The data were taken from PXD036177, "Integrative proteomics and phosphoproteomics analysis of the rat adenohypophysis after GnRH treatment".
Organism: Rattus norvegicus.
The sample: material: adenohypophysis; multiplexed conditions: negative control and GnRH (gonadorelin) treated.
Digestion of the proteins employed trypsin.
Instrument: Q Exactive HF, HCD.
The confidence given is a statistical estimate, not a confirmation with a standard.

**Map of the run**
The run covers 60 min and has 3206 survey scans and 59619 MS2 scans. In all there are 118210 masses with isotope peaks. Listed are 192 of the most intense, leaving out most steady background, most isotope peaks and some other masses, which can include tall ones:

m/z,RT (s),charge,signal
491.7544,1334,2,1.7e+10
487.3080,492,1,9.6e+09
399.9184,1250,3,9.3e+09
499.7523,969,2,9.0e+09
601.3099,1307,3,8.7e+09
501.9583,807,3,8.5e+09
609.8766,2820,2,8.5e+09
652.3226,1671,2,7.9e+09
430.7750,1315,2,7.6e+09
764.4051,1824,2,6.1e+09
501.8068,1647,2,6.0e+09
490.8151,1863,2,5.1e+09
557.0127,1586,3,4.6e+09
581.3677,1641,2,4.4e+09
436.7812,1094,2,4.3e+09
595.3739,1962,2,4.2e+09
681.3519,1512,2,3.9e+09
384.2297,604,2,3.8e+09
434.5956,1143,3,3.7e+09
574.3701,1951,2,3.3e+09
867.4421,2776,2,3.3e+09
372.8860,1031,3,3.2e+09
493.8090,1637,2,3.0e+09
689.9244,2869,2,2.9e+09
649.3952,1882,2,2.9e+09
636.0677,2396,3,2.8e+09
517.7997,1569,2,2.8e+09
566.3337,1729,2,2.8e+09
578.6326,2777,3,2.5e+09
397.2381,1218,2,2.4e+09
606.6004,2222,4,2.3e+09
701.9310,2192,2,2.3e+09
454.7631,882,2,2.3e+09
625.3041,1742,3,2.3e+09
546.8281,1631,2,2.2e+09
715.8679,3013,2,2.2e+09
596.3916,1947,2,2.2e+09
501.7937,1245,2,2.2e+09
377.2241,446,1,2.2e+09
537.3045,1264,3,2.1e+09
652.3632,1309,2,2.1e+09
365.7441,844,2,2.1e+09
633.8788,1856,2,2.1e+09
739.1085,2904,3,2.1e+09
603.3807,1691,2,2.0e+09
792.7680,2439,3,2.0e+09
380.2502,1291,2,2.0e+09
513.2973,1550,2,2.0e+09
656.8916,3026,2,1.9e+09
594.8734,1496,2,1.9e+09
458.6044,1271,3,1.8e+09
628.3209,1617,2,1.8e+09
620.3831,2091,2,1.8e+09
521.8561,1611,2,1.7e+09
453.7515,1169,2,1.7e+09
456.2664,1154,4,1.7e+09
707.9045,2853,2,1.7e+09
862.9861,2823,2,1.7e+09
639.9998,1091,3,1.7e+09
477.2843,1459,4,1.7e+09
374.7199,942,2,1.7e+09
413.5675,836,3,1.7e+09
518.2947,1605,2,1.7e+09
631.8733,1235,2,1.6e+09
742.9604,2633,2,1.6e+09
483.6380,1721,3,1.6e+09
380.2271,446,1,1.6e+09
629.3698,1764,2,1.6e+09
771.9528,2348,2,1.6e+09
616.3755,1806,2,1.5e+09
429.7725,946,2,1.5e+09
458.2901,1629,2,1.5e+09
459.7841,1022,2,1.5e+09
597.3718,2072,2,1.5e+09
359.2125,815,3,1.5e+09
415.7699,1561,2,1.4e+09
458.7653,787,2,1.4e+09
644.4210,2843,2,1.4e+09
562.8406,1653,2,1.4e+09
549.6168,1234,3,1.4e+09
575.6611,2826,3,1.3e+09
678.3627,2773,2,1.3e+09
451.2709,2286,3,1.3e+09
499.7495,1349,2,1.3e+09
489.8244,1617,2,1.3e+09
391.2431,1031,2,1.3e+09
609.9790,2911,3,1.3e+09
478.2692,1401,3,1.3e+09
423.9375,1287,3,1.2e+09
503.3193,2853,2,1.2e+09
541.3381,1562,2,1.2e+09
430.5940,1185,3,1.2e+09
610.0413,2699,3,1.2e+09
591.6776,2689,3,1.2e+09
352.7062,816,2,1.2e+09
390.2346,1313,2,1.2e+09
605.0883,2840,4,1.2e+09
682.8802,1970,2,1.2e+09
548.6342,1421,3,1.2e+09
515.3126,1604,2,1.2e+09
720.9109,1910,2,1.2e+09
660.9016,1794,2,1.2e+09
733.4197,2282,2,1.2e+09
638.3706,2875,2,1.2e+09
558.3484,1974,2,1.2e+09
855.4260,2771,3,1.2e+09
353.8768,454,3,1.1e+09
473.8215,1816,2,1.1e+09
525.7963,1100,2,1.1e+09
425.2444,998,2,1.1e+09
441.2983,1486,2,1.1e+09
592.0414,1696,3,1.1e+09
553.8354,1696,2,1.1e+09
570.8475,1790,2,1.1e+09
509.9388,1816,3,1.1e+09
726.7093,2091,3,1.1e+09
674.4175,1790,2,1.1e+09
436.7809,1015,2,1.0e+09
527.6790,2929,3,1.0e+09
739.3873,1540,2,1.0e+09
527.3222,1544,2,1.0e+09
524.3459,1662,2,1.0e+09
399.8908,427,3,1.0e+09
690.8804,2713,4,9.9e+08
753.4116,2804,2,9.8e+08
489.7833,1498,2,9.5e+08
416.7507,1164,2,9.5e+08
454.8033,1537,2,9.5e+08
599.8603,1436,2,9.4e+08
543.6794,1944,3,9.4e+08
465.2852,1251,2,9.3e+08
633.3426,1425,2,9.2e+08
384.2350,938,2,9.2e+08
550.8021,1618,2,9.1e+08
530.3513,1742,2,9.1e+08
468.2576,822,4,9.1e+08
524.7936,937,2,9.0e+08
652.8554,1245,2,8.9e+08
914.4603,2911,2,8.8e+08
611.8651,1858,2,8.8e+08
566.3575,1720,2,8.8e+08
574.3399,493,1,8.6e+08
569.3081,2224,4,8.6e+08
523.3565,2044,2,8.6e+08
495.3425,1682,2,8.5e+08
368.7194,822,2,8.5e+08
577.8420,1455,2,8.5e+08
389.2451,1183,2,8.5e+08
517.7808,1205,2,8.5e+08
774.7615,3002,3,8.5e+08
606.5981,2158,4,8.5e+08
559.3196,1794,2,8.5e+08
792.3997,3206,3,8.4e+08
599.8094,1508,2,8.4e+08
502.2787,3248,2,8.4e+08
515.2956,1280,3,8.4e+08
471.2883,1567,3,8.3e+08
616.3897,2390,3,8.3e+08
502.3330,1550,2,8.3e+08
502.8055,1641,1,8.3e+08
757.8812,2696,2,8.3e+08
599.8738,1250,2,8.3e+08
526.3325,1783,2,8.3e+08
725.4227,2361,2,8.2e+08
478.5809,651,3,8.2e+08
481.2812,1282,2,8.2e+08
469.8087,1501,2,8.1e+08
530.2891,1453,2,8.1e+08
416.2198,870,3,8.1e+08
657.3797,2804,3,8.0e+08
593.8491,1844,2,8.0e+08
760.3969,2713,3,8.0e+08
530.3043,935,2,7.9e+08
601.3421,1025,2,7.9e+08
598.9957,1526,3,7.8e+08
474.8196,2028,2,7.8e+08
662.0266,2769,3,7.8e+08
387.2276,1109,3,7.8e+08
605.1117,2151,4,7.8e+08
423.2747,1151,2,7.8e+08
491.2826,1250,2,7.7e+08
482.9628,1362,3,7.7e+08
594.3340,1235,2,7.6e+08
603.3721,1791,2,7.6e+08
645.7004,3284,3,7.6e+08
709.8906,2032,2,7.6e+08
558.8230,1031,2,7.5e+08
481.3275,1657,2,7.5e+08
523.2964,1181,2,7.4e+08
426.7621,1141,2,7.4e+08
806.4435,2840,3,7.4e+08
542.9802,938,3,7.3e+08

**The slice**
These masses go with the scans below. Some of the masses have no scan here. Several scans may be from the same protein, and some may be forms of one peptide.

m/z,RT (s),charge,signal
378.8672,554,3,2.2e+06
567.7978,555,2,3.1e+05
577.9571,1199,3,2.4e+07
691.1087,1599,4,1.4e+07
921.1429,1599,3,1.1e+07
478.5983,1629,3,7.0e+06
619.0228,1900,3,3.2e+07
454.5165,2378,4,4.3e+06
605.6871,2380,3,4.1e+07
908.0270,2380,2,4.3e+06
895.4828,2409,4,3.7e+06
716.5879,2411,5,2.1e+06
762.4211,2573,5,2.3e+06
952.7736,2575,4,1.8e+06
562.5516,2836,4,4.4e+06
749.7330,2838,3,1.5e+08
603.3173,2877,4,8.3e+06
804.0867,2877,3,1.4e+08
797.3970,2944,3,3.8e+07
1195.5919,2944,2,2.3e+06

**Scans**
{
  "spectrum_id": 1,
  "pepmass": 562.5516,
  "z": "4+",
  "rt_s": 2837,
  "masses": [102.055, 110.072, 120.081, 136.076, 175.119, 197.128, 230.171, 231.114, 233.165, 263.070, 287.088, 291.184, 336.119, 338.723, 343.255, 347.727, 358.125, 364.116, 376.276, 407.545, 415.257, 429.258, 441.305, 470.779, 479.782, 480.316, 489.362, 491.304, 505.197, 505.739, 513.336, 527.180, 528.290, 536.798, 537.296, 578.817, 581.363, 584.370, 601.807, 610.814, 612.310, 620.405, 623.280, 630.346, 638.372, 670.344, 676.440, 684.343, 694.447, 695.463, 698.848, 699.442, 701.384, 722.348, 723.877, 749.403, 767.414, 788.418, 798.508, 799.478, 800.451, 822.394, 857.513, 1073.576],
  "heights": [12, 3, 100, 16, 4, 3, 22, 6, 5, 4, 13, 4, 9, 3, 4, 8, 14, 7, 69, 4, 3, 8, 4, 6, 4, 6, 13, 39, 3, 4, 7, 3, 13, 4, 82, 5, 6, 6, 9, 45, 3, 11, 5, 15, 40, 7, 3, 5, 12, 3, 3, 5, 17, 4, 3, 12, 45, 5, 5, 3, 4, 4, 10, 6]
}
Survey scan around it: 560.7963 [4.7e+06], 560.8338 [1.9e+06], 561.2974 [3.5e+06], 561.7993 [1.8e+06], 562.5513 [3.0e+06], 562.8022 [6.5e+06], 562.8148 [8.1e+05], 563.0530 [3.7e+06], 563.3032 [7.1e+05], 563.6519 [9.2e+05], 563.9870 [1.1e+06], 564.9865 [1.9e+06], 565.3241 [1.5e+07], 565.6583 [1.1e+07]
Call: (+229.16)-IHTLYTDM(+15.99)FIEFDK(+229.16) - 99%
Protein: Prolactin (Prl, P01237)
Peak assignments: 376.28: y1; 491.30: y2; 638.37: y3; 767.41: y4; 343.26: b1; 480.32: b2; 581.36: b3; 291.18: b3++; 694.45: b4; 347.73: b4++; 857.51: b5; 429.26: b5++; 479.78: b6++; 1073.58: b7; 537.30: b7++; 610.81: b8++; 684.34: b9++; 749.40: y4-H2O; 676.44: b4-H2O; 338.72: b4-H2O++; 470.78: b6-H2O++; 528.29: b7-H2O++; 601.81: b8-H2O++; 263.07: int(DM(+15.99)); 364.12: int(TDM(+15.99)); 527.18: int(YTDM(+15.99)); 102.06: imm(E); 110.07: imm(H); 120.08: imm(F); 136.08: imm(Y); 230.17: intact tag

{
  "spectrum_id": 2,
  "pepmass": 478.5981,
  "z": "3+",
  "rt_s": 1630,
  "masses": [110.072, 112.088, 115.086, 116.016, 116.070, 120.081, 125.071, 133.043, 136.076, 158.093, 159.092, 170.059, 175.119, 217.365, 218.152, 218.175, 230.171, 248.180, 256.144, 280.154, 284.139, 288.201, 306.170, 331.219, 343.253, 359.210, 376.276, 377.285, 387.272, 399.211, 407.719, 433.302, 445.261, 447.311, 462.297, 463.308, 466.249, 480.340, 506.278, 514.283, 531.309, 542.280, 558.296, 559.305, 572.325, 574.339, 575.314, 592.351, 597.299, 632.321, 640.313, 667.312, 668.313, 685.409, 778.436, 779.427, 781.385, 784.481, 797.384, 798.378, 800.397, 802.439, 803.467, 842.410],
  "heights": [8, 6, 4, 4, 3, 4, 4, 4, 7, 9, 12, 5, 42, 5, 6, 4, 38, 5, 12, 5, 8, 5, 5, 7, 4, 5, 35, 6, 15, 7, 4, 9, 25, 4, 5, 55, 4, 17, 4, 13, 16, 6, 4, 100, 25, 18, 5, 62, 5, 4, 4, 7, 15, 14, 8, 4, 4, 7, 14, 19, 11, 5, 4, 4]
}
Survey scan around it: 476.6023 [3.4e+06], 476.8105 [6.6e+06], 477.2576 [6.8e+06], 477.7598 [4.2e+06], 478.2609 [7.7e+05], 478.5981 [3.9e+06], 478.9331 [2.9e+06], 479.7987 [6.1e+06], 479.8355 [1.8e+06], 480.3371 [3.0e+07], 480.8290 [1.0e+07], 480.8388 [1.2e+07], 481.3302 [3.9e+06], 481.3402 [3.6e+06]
Call: (+229.16)-TNNPWESK(+229.16) - 99%
Protein: ATP synthase F(0) complex subunit 8 (Mt-atp8, P11608)
Peak assignments: 376.28: y1; 463.31: y2; 592.35: y3; 778.44: y4; 331.22: b1; 445.26: b2; 559.31: b3; 574.34: y3-H2O; 542.28: b3-NH3; 531.31: a3; 256.14: int(PW-CO); 284.14: int(PW); 159.09: imm(W); 230.17: intact tag

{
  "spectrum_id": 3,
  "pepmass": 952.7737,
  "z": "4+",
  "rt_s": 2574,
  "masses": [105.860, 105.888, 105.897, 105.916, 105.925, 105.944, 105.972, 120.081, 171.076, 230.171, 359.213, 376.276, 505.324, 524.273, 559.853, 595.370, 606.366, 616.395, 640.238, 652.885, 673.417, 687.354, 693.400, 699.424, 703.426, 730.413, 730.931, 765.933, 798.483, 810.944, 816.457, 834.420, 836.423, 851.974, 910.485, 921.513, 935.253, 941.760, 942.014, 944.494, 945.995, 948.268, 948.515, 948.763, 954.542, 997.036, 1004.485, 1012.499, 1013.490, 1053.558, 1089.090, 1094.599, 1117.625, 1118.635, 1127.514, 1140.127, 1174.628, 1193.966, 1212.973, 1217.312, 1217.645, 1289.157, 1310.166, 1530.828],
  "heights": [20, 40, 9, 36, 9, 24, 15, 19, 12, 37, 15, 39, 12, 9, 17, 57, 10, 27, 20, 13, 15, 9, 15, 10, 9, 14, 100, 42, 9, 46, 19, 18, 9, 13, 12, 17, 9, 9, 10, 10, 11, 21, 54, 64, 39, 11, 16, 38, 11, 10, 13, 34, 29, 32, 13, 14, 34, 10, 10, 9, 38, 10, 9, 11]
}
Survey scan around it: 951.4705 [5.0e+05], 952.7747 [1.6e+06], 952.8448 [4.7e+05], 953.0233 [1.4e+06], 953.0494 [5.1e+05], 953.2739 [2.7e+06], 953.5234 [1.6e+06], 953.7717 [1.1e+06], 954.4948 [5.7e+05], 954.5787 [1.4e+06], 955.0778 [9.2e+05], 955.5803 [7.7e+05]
Call: (+229.16)-EFIAK(+229.16)AINDC(+57.02)PTSSLATPEDK(+229.16)EQAQK(+229.16) - 99%
Protein: Prolactin (Prl, P01237)
Peak assignments: 376.28: y1; 703.43: y4; 595.37: y6++; 652.89: y7++; 765.93: y9++; 816.46: y10++; 851.97: y11++; 1094.60: y16++; 1174.63: y17++; 1289.16: y19++; 359.21: b1; 559.85: b6++; 616.40: b7++; 673.42: b8++; 730.93: b9++; 810.94: b10++; 997.04: b14++; 1053.56: b15++; 1089.09: b16++; 1310.17: b20++; 948.27: prec-H2O++++; 948.52: prec-NH3++++; 120.08: imm(F); 230.17: intact tag; 948.76: prec-NH3++++ iso1

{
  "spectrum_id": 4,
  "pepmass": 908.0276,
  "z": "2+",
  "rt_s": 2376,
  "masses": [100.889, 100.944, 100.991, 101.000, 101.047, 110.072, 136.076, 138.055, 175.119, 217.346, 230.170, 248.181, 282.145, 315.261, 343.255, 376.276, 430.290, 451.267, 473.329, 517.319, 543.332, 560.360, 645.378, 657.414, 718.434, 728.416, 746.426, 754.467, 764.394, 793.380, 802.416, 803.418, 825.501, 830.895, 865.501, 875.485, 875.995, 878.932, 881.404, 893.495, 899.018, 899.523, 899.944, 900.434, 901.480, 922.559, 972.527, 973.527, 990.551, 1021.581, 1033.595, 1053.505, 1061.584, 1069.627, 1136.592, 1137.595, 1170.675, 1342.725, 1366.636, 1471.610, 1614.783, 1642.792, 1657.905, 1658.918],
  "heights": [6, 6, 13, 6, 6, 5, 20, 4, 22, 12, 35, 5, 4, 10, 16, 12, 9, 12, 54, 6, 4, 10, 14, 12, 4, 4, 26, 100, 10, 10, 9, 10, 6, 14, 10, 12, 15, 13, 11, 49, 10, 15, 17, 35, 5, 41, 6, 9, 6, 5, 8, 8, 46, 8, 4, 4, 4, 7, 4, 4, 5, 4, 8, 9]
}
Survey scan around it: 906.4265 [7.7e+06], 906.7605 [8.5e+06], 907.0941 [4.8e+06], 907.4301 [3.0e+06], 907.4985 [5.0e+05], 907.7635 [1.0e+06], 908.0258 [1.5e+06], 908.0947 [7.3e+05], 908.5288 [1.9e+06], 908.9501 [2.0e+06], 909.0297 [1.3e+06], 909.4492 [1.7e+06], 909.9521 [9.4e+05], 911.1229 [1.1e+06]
Call: (+229.16)-ISSQTFPAPPSPK(+229.16) - 99%
Protein: ATP synthase F(0) complex subunit 8 (Mt-atp8, P11608)
Peak assignments: 376.28: y1; 473.33: y2; 560.36: y3; 657.41: y4; 754.47: y5; 825.50: y6; 922.56: y7; 1069.63: y8; 1170.68: y9; 343.26: b1; 430.29: b2; 517.32: b3; 645.38: b4; 746.43: b5; 893.50: b6; 990.55: b7; 1061.58: b8; 1342.73: b11; 543.33: y3-NH3; 728.42: b5-H2O; 875.49: b6-H2O; 973.53: b7-NH3; 315.26: a1; 718.43: a5; 865.50: a6; 1033.60: a8; 899.02: prec-H2O++; 282.15: int(PPS); 230.17: intact tag; 899.52: prec-H2O++ iso1

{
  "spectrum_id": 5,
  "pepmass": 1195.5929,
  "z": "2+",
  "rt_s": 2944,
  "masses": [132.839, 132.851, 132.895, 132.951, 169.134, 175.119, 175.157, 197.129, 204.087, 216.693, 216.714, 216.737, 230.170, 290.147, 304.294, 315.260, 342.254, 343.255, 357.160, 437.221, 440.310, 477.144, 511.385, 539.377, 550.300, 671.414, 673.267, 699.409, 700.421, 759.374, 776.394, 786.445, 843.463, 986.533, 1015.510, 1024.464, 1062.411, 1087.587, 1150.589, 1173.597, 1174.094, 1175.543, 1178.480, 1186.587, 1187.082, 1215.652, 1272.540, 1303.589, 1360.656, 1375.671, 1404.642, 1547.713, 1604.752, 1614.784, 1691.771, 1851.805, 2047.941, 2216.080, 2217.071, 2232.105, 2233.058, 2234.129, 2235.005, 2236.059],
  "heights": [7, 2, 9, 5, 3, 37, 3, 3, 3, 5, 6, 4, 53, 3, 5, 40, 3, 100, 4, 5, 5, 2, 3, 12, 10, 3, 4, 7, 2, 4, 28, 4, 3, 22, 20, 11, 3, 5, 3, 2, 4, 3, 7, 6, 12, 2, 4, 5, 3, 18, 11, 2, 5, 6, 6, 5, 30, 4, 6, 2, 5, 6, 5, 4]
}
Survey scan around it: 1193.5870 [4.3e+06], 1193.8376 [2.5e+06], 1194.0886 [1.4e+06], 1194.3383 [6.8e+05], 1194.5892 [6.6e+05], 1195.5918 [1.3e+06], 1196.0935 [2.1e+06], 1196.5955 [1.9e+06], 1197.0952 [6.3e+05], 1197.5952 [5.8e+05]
Call: (+229.16)-LPVC(+57.02)SGGDC(+57.02)QTPLPELFDR - 99%
Protein: Prolactin (Prl, P01237)
Peak assignments: 175.12: y1; 290.15: y2; 437.22: y3; 550.30: y4; 776.39: y6; 986.53: y8; 1087.59: y9; 1215.65: y10; 1375.67: y11; 1547.71: y13; 1604.75: y14; 1691.77: y15; 1851.81: y16; 2047.94: y18; 1024.46: y18++; 343.26: b1; 440.31: b2; 539.38: b3; 699.41: b4; 786.45: b5; 843.46: b6; 1015.51: b8; 1175.54: b9; 1303.59: b10; 1404.64: b11; 1614.78: b13; 2216.08: b18; 759.37: y6-NH3; 315.26: a1; 511.39: a3; 671.41: a4; 1186.59: prec-H2O++; 1187.08: prec-NH3++; 169.13: int(PV-CO); 197.13: int(PV); 357.16: int(PVC(+57.02)); 230.17: intact tag; 2217.07: b18 iso1

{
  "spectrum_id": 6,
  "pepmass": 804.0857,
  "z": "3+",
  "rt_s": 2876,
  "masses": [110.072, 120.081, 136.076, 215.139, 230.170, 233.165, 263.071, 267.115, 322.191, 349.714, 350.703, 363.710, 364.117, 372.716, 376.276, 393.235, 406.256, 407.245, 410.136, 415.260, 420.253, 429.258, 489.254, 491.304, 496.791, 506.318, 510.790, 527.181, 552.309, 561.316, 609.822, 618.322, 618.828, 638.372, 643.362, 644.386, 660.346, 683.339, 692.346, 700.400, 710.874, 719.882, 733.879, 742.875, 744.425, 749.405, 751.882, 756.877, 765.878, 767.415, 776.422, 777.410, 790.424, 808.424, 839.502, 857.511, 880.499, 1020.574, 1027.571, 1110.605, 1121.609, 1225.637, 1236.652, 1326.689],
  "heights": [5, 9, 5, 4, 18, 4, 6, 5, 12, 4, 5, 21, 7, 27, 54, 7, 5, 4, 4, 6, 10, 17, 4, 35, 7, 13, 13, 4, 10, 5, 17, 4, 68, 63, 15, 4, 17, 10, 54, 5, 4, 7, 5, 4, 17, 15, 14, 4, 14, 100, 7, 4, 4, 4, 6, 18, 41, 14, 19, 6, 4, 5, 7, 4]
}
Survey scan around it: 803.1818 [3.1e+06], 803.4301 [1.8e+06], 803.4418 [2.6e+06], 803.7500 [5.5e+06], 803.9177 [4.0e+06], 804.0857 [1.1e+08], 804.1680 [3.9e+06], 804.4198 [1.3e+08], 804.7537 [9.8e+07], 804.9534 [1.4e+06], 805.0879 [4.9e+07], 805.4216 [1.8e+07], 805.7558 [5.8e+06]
Against scan 1, this peptide measures about 163.06 Da heavier. Recurring here: that scan's y1, y2, y3 and y4. Shifted by that mass, divided by the ion's charge: that scan's b1 to 506.32 (b2 here), b3 to 744.43 (b4 here), b3++ to 372.72 (b4++ here), b4 to 857.51 (b5 here), b4++ to 429.26 (b5++ here).
Call: (+229.16)-YIHTLYTDM(+15.99)FIEFDK(+229.16) - 99%
Protein: Prolactin (Prl, P01237)
Peak assignments: 376.28: y1; 491.30: y2; 638.37: y3; 767.42: y4; 880.50: y5; 1027.57: y6; 393.24: b1; 506.32: b2; 322.19: b3++; 744.43: b4; 372.72: b4++; 857.51: b5; 429.26: b5++; 1020.57: b6; 510.79: b6++; 561.32: b7++; 1236.65: b8; 618.83: b8++; 692.35: b9++; 765.88: b10++; 749.41: y4-H2O; 1110.61: y7-CH4SO; 1225.64: y8-CH4SO; 1326.69: y9-CH4SO; 363.71: b4-H2O++; 839.50: b5-H2O; 420.25: b5-H2O++; 552.31: b7-H2O++; 609.82: b8-H2O++; 683.34: b9-H2O++; 756.88: b10-H2O++; 215.14: int(TL); 263.07: int(DM(+15.99)); 364.12: int(TDM(+15.99)); 410.14: int(DM(+15.99)F); 527.18: int(YTDM(+15.99)); 110.07: imm(H); 120.08: imm(F); 136.08: imm(Y); 230.17: intact tag

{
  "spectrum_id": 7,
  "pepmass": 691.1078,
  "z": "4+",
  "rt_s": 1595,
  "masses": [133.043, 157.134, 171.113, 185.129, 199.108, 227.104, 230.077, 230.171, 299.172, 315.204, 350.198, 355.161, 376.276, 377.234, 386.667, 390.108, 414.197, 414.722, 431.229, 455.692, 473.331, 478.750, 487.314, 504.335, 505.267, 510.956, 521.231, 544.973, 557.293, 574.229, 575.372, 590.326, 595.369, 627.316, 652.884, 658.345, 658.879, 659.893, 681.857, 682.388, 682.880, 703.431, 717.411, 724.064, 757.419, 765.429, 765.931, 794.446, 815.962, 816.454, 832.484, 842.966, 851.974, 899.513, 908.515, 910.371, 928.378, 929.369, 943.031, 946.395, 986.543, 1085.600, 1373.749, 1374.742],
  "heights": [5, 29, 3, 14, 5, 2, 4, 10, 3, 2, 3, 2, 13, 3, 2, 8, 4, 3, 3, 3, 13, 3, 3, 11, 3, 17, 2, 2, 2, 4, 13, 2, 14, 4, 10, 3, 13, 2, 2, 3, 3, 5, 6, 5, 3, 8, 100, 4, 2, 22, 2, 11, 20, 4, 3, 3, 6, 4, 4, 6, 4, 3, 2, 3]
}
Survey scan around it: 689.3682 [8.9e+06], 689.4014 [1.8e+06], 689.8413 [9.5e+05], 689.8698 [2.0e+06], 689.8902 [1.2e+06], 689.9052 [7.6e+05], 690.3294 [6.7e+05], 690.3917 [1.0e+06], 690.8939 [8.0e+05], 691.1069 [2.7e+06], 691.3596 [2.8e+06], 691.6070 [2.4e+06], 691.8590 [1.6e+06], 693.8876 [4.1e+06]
Compared with scan 3, this peptide measures about 1046.66 Da lighter. Shared peaks include scan 3's y1, y4, y6++, y7++, y9++, y10++ and y11++.
Call: AINDC(+57.02)PTSSLATPEDK(+229.16)EQAQK(+229.16) - 99%
Protein: Prolactin (Prl, P01237)
Peak assignments: 376.28: y1; 504.34: y2; 575.37: y3; 703.43: y4; 595.37: y6++; 652.88: y7++; 717.41: y8++; 765.93: y9++; 510.96: y9+++; 816.45: y10++; 851.97: y11++; 908.52: y12++; 185.13: b2; 299.17: b3; 414.20: b4; 574.23: b5; 946.40: b9; 757.42: y9-NH3++; 842.97: y11-H2O++; 899.51: y12-H2O++; 943.03: y13-H2O++; 986.54: y14-H2O++; 1085.60: y16-H2O++; 928.38: b9-H2O; 929.37: b9-NH3; 157.13: a2; 171.11: int(PT-CO); 199.11: int(PT); 227.10: int(PE); 230.08: int(ND); 390.11: int(NDC(+57.02)); 557.29: int(PTSSLA); 133.04: imm(C(cam)); 230.17: intact tag

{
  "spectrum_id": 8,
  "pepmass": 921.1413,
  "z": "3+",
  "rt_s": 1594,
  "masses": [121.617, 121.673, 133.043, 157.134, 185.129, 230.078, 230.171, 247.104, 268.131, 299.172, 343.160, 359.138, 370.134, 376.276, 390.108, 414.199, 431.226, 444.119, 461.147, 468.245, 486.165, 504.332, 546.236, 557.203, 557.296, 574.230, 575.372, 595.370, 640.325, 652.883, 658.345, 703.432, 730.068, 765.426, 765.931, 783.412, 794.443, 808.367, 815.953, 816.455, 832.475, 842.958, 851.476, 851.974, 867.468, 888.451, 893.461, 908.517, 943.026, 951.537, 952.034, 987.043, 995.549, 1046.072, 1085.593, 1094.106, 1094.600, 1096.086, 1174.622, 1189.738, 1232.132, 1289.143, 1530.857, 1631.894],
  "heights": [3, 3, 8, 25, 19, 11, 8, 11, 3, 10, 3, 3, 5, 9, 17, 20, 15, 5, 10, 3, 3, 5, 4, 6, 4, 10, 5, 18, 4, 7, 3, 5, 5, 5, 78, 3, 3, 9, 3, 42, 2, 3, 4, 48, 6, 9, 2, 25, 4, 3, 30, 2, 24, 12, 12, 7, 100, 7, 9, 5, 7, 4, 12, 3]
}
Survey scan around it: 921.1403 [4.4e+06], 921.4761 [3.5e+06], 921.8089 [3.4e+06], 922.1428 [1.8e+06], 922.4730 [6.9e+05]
Same neutral mass as scan 7, at another charge and at about the same time. Shared peaks include scan 7's y3, y4, y6++, y7++, y9++, y10++, y11++ and y12++.
Call: AINDC(+57.02)PTSSLATPEDK(+229.16)EQAQK(+229.16) - 99%
Protein: Prolactin (Prl, P01237)
Peak assignments: 376.28: y1; 504.33: y2; 575.37: y3; 703.43: y4; 832.48: y5; 1189.74: y6; 595.37: y6++; 652.88: y7++; 1530.86: y9; 765.93: y9++; 1631.89: y10; 816.46: y10++; 851.97: y11++; 908.52: y12++; 952.03: y13++; 995.55: y14++; 1046.07: y15++; 1094.60: y16++; 1174.62: y17++; 1232.13: y18++; 1289.14: y19++; 185.13: b2; 299.17: b3; 414.20: b4; 574.23: b5; 943.03: y13-H2O++; 987.04: y14-NH3++; 1085.59: y16-H2O++; 557.20: b5-NH3; 157.13: a2; 546.24: a5; 230.08: int(ND); 343.16: int(IND); 359.14: int(C(+57.02)PT); 390.11: int(NDC(+57.02)); 557.30: int(PTSSLA); 133.04: imm(C(cam)); 230.17: intact tag

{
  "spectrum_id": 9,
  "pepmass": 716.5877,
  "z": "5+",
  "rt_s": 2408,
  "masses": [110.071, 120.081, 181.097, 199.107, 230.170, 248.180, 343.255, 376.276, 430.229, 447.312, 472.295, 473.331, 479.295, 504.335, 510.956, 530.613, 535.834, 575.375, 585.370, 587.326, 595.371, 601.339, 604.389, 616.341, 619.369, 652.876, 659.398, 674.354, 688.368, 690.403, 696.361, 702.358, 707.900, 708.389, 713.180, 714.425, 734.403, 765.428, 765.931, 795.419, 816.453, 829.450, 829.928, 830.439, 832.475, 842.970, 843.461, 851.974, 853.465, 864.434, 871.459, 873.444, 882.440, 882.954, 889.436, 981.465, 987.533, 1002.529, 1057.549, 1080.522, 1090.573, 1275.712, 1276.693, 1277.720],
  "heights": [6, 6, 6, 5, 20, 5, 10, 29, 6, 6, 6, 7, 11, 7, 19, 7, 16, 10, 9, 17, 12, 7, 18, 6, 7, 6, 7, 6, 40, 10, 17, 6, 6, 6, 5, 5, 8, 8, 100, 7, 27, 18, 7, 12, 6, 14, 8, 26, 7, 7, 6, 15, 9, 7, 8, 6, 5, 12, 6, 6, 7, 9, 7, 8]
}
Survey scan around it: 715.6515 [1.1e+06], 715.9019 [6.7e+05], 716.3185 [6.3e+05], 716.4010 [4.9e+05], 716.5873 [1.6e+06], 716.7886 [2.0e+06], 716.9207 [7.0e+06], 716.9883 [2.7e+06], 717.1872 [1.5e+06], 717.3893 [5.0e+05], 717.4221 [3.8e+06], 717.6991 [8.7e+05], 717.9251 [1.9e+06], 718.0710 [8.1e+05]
Relative to scan 3, this peptide measures about 229.16 Da lighter. Shared peaks include that scan's y1, y6++, y7++, y9++, y10++ and y11++. Moved by the same mass, divided by the ion's charge: that scan's b9++ to 616.34, b10++ to 696.36, b14++ to 882.44.
Call: EFIAK(+229.16)AINDC(+57.02)PTSSLATPEDK(+229.16)EQAQK(+229.16) - 99%
Protein: Prolactin (Prl, P01237)
Peak assignments: 376.28: y1; 504.34: y2; 575.38: y3; 832.48: y5; 595.37: y6++; 652.88: y7++; 765.93: y9++; 510.96: y9+++; 816.45: y10++; 851.97: y11++; 616.34: b9++; 696.36: b10++; 795.42: b12++; 882.44: b14++; 842.97: y11-H2O++; 843.46: y11-NH3++; 829.93: b13-H2O++; 873.44: b14-H2O++; 713.18: prec-NH3^5; 181.10: int(PT-H2O); 199.11: int(PT); 120.08: imm(F); 230.17: intact tag

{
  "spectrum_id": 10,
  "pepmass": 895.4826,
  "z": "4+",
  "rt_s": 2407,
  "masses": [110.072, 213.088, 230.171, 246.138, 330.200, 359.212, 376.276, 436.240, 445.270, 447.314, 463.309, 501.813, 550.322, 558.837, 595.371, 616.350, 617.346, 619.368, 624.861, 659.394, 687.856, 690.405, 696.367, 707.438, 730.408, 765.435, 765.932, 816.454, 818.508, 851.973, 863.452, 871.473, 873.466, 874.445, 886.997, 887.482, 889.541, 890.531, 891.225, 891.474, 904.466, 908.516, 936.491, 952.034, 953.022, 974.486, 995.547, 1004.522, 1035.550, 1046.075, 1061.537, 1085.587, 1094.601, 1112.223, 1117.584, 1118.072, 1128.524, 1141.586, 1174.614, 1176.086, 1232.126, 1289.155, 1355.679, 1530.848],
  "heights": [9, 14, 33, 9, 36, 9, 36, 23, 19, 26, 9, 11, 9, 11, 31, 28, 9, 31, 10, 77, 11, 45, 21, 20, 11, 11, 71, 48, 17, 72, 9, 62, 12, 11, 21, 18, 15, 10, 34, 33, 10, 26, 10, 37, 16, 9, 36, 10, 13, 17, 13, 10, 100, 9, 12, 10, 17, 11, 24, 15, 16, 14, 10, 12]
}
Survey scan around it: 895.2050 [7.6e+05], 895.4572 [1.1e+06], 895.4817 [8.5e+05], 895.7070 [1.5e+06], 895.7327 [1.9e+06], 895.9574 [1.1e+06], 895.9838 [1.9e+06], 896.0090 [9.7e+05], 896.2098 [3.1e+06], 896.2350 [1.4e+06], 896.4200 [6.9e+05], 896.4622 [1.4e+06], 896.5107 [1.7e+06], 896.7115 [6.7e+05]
The same neutral mass as scan 9, in a different charge state and at about the same time. Recurring here: scan 9's b9++, b10++, y1, y6++, y9++, y10++ and y11++.
Call: EFIAK(+229.16)AINDC(+57.02)PTSSLATPEDK(+229.16)EQAQK(+229.16) - 98%
Protein: Prolactin (Prl, P01237)
Peak assignments: 376.28: y1; 595.37: y6++; 1530.85: y9; 765.93: y9++; 816.45: y10++; 851.97: y11++; 908.52: y12++; 952.03: y13++; 995.55: y14++; 1046.08: y15++; 1094.60: y16++; 1174.61: y17++; 1232.13: y18++; 1289.16: y19++; 818.51: b5; 889.54: b6; 445.27: b6++; 501.81: b7++; 558.84: b8++; 616.35: b9++; 696.37: b10++; 1085.59: y16-H2O++; 550.32: b8-NH3++; 687.86: b10-NH3++; 891.23: prec-NH3++++; 230.17: intact tag; 891.47: prec-NH3++++ iso1

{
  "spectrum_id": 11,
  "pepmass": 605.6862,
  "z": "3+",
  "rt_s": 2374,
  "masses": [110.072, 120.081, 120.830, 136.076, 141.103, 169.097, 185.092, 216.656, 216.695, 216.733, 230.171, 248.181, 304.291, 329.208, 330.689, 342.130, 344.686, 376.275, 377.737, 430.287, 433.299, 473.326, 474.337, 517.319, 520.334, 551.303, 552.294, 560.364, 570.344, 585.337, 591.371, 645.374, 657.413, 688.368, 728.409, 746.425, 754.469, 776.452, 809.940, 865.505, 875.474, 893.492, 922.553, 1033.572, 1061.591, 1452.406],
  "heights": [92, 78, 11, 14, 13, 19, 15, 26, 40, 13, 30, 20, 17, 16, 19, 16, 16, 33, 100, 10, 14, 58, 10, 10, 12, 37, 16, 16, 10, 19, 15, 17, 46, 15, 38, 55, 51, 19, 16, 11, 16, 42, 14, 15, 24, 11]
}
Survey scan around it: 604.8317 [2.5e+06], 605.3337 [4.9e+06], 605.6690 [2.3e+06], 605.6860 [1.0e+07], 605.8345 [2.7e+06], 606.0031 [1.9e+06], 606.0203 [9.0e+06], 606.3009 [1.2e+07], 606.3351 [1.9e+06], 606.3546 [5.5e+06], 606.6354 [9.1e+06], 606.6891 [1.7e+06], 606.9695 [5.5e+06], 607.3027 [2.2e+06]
Same neutral mass as scan 4, at another charge and at about the same time. Recurring here: scan 4's b6, b8, y1, y2, y3, y4, y5 and y7.
Call: (+229.16)-ISSQTFPAPPSPK(+229.16) - 99%
Protein: ATP synthase F(0) complex subunit 8 (Mt-atp8, P11608)
Peak assignments: 376.28: y1; 473.33: y2; 560.36: y3; 657.41: y4; 329.21: y4++; 754.47: y5; 377.74: y5++; 922.55: y7; 430.29: b2; 517.32: b3; 645.37: b4; 746.43: b5; 893.49: b6; 1061.59: b8; 728.41: b5-H2O; 875.47: b6-H2O; 141.10: int(PA-CO); 169.10: int(PA); 185.09: int(PS); 120.08: imm(F); 230.17: intact tag

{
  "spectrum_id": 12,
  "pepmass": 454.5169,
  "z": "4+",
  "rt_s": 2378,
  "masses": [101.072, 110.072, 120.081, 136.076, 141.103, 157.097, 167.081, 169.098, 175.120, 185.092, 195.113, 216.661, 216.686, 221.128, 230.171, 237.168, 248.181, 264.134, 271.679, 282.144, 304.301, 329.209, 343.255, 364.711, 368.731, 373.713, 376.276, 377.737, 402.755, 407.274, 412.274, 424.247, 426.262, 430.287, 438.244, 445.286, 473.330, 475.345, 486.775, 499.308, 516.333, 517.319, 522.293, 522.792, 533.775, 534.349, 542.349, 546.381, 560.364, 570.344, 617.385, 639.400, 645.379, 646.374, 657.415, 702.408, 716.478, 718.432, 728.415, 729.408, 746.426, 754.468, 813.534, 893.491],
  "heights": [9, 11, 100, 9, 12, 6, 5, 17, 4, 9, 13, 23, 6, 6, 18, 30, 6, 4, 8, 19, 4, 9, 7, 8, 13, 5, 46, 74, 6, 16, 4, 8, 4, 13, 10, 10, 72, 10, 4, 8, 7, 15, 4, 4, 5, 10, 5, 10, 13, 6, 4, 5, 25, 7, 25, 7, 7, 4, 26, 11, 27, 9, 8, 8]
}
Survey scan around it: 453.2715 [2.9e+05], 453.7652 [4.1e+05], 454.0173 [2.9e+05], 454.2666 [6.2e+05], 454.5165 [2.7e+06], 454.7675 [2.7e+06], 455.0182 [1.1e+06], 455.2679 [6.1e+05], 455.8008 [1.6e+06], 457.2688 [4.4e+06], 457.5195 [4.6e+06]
Same neutral mass as scan 11, in a different charge state and at about the same time. Shared peaks include scan 11's b6, y1, y2, y3, y4, y4++, y5 and y5++.
Call: (+229.16)-ISSQTFPAPPSPK(+229.16) - 99%
Protein: ATP synthase F(0) complex subunit 8 (Mt-atp8, P11608)
Peak assignments: 376.28: y1; 473.33: y2; 237.17: y2++; 560.36: y3; 657.42: y4; 329.21: y4++; 754.47: y5; 377.74: y5++; 343.26: b1; 430.29: b2; 517.32: b3; 645.38: b4; 746.43: b5; 893.49: b6; 542.35: y3-H2O; 271.68: y3-H2O++; 639.40: y4-H2O; 368.73: y5-H2O++; 412.27: b2-H2O; 499.31: b3-H2O; 728.42: b5-H2O; 617.39: a4; 718.43: a5; 141.10: int(PA-CO); 157.10: int(PS-CO); 167.08: int(PS-H2O); 169.10: int(PA); 185.09: int(PS); 195.11: int(PP); 264.13: int(PPS-H2O); 282.14: int(PPS); 101.07: imm(Q); 120.08: imm(F); 230.17: intact tag

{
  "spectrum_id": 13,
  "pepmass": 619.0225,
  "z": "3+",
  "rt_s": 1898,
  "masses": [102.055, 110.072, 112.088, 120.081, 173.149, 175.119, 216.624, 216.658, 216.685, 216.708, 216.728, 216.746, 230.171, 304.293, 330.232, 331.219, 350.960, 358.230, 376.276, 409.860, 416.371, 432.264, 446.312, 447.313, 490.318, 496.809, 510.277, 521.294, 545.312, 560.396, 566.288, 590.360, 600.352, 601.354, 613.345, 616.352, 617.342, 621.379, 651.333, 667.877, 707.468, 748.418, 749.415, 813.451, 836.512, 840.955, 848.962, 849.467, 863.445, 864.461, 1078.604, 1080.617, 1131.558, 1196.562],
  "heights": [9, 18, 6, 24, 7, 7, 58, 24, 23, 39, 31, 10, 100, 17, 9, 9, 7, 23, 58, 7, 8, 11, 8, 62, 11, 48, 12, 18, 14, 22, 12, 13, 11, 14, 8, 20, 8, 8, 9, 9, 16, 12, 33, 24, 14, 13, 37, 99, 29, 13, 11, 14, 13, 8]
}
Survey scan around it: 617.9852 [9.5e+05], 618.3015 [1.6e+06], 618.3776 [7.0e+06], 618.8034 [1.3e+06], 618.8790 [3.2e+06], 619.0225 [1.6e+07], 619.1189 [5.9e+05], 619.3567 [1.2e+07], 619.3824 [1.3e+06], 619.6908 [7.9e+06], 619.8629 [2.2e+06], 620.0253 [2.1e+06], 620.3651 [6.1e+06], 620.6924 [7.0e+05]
Call: (+229.16)-QYVQDREFIAK(+229.16) - 99%
Protein: Prolactin (Prl, P01237)
Peak assignments: 376.28: y1; 447.31: y2; 560.40: y3; 707.47: y4; 836.51: y5; 496.81: y6++; 667.88: y9++; 749.42: y10++; 358.23: b1; 521.29: b2; 748.42: b4; 863.45: b5; 510.28: b6++; 545.31: y7-H2O++; 1131.56: b7-NH3; 566.29: b7-NH3++; 330.23: a1; 613.35: prec-NH3+++; 102.06: imm(E); 112.09: imm(R-NH3); 120.08: imm(F); 230.17: intact tag

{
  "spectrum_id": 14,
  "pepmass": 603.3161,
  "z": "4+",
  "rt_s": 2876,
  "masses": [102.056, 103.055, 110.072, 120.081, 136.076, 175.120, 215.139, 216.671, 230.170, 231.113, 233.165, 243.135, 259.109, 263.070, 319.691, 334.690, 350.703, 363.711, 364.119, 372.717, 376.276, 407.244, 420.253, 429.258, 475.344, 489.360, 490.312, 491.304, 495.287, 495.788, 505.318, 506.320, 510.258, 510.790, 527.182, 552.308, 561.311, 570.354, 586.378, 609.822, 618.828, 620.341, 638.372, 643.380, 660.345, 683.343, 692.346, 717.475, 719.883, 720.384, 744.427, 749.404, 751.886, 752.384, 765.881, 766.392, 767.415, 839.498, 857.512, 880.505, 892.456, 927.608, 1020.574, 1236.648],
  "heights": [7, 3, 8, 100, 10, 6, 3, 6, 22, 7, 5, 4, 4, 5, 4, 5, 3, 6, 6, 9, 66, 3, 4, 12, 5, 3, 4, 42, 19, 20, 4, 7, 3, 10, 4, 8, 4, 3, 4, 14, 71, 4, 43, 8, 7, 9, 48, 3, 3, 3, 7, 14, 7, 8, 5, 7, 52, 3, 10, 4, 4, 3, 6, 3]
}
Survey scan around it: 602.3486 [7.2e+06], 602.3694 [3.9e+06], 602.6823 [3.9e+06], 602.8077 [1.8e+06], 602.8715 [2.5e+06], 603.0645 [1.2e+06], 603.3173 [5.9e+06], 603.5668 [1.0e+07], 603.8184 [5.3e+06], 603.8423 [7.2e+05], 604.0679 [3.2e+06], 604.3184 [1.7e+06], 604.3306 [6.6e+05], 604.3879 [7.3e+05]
The same neutral mass as scan 6, at another charge and at about the same time. The peaks in common include that scan's b8++, b9++, b10++, y1, y2, y3, y4 and y5.
Call: (+229.16)-YIHTLYTDM(+15.99)FIEFDK(+229.16) - 99%
Protein: Prolactin (Prl, P01237)
Peak assignments: 376.28: y1; 491.30: y2; 638.37: y3; 319.69: y3++; 767.42: y4; 880.51: y5; 506.32: b2; 643.38: b3; 744.43: b4; 372.72: b4++; 857.51: b5; 429.26: b5++; 1020.57: b6; 510.79: b6++; 561.31: b7++; 1236.65: b8; 618.83: b8++; 692.35: b9++; 765.88: b10++; 749.40: y4-H2O; 363.71: b4-H2O++; 839.50: b5-H2O; 420.25: b5-H2O++; 552.31: b7-H2O++; 609.82: b8-H2O++; 683.34: b9-H2O++; 215.14: int(TL); 243.14: int(IE); 263.07: int(DM(+15.99)); 364.12: int(TDM(+15.99)); 527.18: int(YTDM(+15.99)); 102.06: imm(E); 110.07: imm(H); 120.08: imm(F); 136.08: imm(Y); 230.17: intact tag

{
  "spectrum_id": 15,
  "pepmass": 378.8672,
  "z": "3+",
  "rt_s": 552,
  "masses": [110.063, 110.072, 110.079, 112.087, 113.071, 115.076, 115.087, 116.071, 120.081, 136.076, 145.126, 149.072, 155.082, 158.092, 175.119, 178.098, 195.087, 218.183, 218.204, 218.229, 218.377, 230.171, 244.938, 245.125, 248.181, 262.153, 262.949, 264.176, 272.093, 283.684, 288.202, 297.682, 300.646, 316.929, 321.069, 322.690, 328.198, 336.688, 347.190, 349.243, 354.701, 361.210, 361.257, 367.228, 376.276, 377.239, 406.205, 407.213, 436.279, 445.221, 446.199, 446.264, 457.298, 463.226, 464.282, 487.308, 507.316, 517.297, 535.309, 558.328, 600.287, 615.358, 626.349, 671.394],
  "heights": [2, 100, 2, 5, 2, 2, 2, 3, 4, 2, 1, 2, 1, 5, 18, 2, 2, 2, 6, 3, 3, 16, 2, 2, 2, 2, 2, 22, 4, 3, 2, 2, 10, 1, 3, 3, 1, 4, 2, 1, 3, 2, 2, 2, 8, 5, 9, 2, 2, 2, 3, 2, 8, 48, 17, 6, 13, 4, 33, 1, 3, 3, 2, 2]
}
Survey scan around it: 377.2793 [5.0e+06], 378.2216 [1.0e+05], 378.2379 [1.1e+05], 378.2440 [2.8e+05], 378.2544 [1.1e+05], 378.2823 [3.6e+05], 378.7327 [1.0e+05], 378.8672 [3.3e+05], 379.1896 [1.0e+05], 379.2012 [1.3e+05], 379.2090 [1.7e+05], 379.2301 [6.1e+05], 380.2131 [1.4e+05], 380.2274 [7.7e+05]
Call: (+229.16)-FSAHGGSSR - 99%
Protein: Glutamine-dependent NAD(+) synthetase (Nadsyn1, Q812E8)
Peak assignments: 175.12: y1; 262.15: y2; 406.21: y4; 463.23: y5; 600.29: y6; 300.65: y6++; 377.24: b1; 535.31: b3; 336.69: b4++; 158.09: y1-NH3; 245.13: y2-NH3; 445.22: y5-H2O; 446.20: y5-NH3; 446.26: b2-H2O; 517.30: b3-H2O; 349.24: a1; 436.28: a2; 507.32: a3; 195.09: int(HG); 110.07: imm(H); 112.09: imm(R-NH3); 120.08: imm(F); 230.17: intact tag

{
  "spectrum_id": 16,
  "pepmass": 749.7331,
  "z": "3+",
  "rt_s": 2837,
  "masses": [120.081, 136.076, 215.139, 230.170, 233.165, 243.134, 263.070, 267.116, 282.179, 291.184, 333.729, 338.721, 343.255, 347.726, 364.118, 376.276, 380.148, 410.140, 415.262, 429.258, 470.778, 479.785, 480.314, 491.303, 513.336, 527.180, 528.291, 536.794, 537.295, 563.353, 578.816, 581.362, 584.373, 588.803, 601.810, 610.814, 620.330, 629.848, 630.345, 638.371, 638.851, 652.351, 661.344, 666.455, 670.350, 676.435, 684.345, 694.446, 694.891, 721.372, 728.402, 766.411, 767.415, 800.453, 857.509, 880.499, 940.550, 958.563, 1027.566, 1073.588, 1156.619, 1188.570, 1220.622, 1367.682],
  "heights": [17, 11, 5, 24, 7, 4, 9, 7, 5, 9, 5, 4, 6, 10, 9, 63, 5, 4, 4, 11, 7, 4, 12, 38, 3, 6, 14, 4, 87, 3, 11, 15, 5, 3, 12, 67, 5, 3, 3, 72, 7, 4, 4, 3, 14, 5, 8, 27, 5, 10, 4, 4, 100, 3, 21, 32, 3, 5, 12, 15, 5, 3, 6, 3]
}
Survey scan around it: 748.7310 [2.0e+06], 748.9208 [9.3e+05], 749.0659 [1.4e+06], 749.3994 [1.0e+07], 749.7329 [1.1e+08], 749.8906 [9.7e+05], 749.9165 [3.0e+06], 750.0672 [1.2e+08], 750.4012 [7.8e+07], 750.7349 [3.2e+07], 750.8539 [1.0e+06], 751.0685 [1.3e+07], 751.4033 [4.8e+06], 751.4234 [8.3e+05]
The same neutral mass as scan 1, at another charge and at about the same time. Shared peaks include that scan's b7, b7++, b8++, b9++, y1, y2, y3 and y4.
Call: (+229.16)-IHTLYTDM(+15.99)FIEFDK(+229.16) - 99%
Protein: Prolactin (Prl, P01237)
Peak assignments: 376.28: y1; 491.30: y2; 638.37: y3; 767.42: y4; 880.50: y5; 1027.57: y6; 343.26: b1; 480.31: b2; 581.36: b3; 291.18: b3++; 694.45: b4; 347.73: b4++; 857.51: b5; 429.26: b5++; 958.56: b6; 479.79: b6++; 1073.59: b7; 537.30: b7++; 1220.62: b8; 610.81: b8++; 1367.68: b9; 684.35: b9++; 563.35: b3-H2O; 282.18: b3-H2O++; 676.44: b4-H2O; 338.72: b4-H2O++; 940.55: b6-H2O; 470.78: b6-H2O++; 528.29: b7-H2O++; 1156.62: b8-CH4SO; 601.81: b8-H2O++; 666.46: a4; 728.40: prec-CH4SO+++; 215.14: int(TL); 243.13: int(IE); 263.07: int(DM(+15.99)); 364.12: int(TDM(+15.99)); 380.15: int(YTD); 410.14: int(DM(+15.99)F); 527.18: int(YTDM(+15.99)); 120.08: imm(F); 136.08: imm(Y); 230.17: intact tag

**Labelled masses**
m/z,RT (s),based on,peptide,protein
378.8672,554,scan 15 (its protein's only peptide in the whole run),(+229.16)-FSAHGGSSR,Nadsyn1 (rests on one peptide)
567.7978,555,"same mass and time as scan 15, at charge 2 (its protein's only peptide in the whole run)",(+229.16)-FSAHGGSSR,Nadsyn1 (rests on one peptide)
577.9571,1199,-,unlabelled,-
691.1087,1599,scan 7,AINDC(+57.02)PTSSLATPEDK(+229.16)EQAQK(+229.16),Prl
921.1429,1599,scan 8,AINDC(+57.02)PTSSLATPEDK(+229.16)EQAQK(+229.16),Prl
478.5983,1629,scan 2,(+229.16)-TNNPWESK(+229.16),Mt-atp8
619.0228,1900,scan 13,(+229.16)-QYVQDREFIAK(+229.16),Prl
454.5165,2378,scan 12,(+229.16)-ISSQTFPAPPSPK(+229.16),Mt-atp8
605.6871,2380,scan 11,(+229.16)-ISSQTFPAPPSPK(+229.16),Mt-atp8
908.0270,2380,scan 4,(+229.16)-ISSQTFPAPPSPK(+229.16),Mt-atp8
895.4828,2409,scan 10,EFIAK(+229.16)AINDC(+57.02)PTSSLATPEDK(+229.16)EQAQK(+229.16),Prl
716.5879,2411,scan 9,EFIAK(+229.16)AINDC(+57.02)PTSSLATPEDK(+229.16)EQAQK(+229.16),Prl
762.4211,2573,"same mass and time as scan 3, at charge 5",(+229.16)-EFIAK(+229.16)AINDC(+57.02)PTSSLATPEDK(+229.16)EQAQK(+229.16),Prl
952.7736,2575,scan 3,(+229.16)-EFIAK(+229.16)AINDC(+57.02)PTSSLATPEDK(+229.16)EQAQK(+229.16),Prl
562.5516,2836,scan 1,(+229.16)-IHTLYTDM(+15.99)FIEFDK(+229.16),Prl
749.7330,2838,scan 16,(+229.16)-IHTLYTDM(+15.99)FIEFDK(+229.16),Prl
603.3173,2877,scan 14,(+229.16)-YIHTLYTDM(+15.99)FIEFDK(+229.16),Prl
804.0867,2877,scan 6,(+229.16)-YIHTLYTDM(+15.99)FIEFDK(+229.16),Prl
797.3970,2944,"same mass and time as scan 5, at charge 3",(+229.16)-LPVC(+57.02)SGGDC(+57.02)QTPLPELFDR,Prl
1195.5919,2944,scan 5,(+229.16)-LPVC(+57.02)SGGDC(+57.02)QTPLPELFDR,Prl

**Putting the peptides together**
- Scans 1, 3, 5, 6, 7, 8, 9, 10, 13, 14 and 16: 6 peptides of Prolactin (Prl, P01237). These scans cover residues 30-48 and 55-101 of its 226 residues.
- Scans 2, 4, 11 and 12: 2 peptides of ATP synthase F(0) complex subunit 8 (Mt-atp8, P11608). These scans cover residues 28-40 and 47-54 of its 67 residues.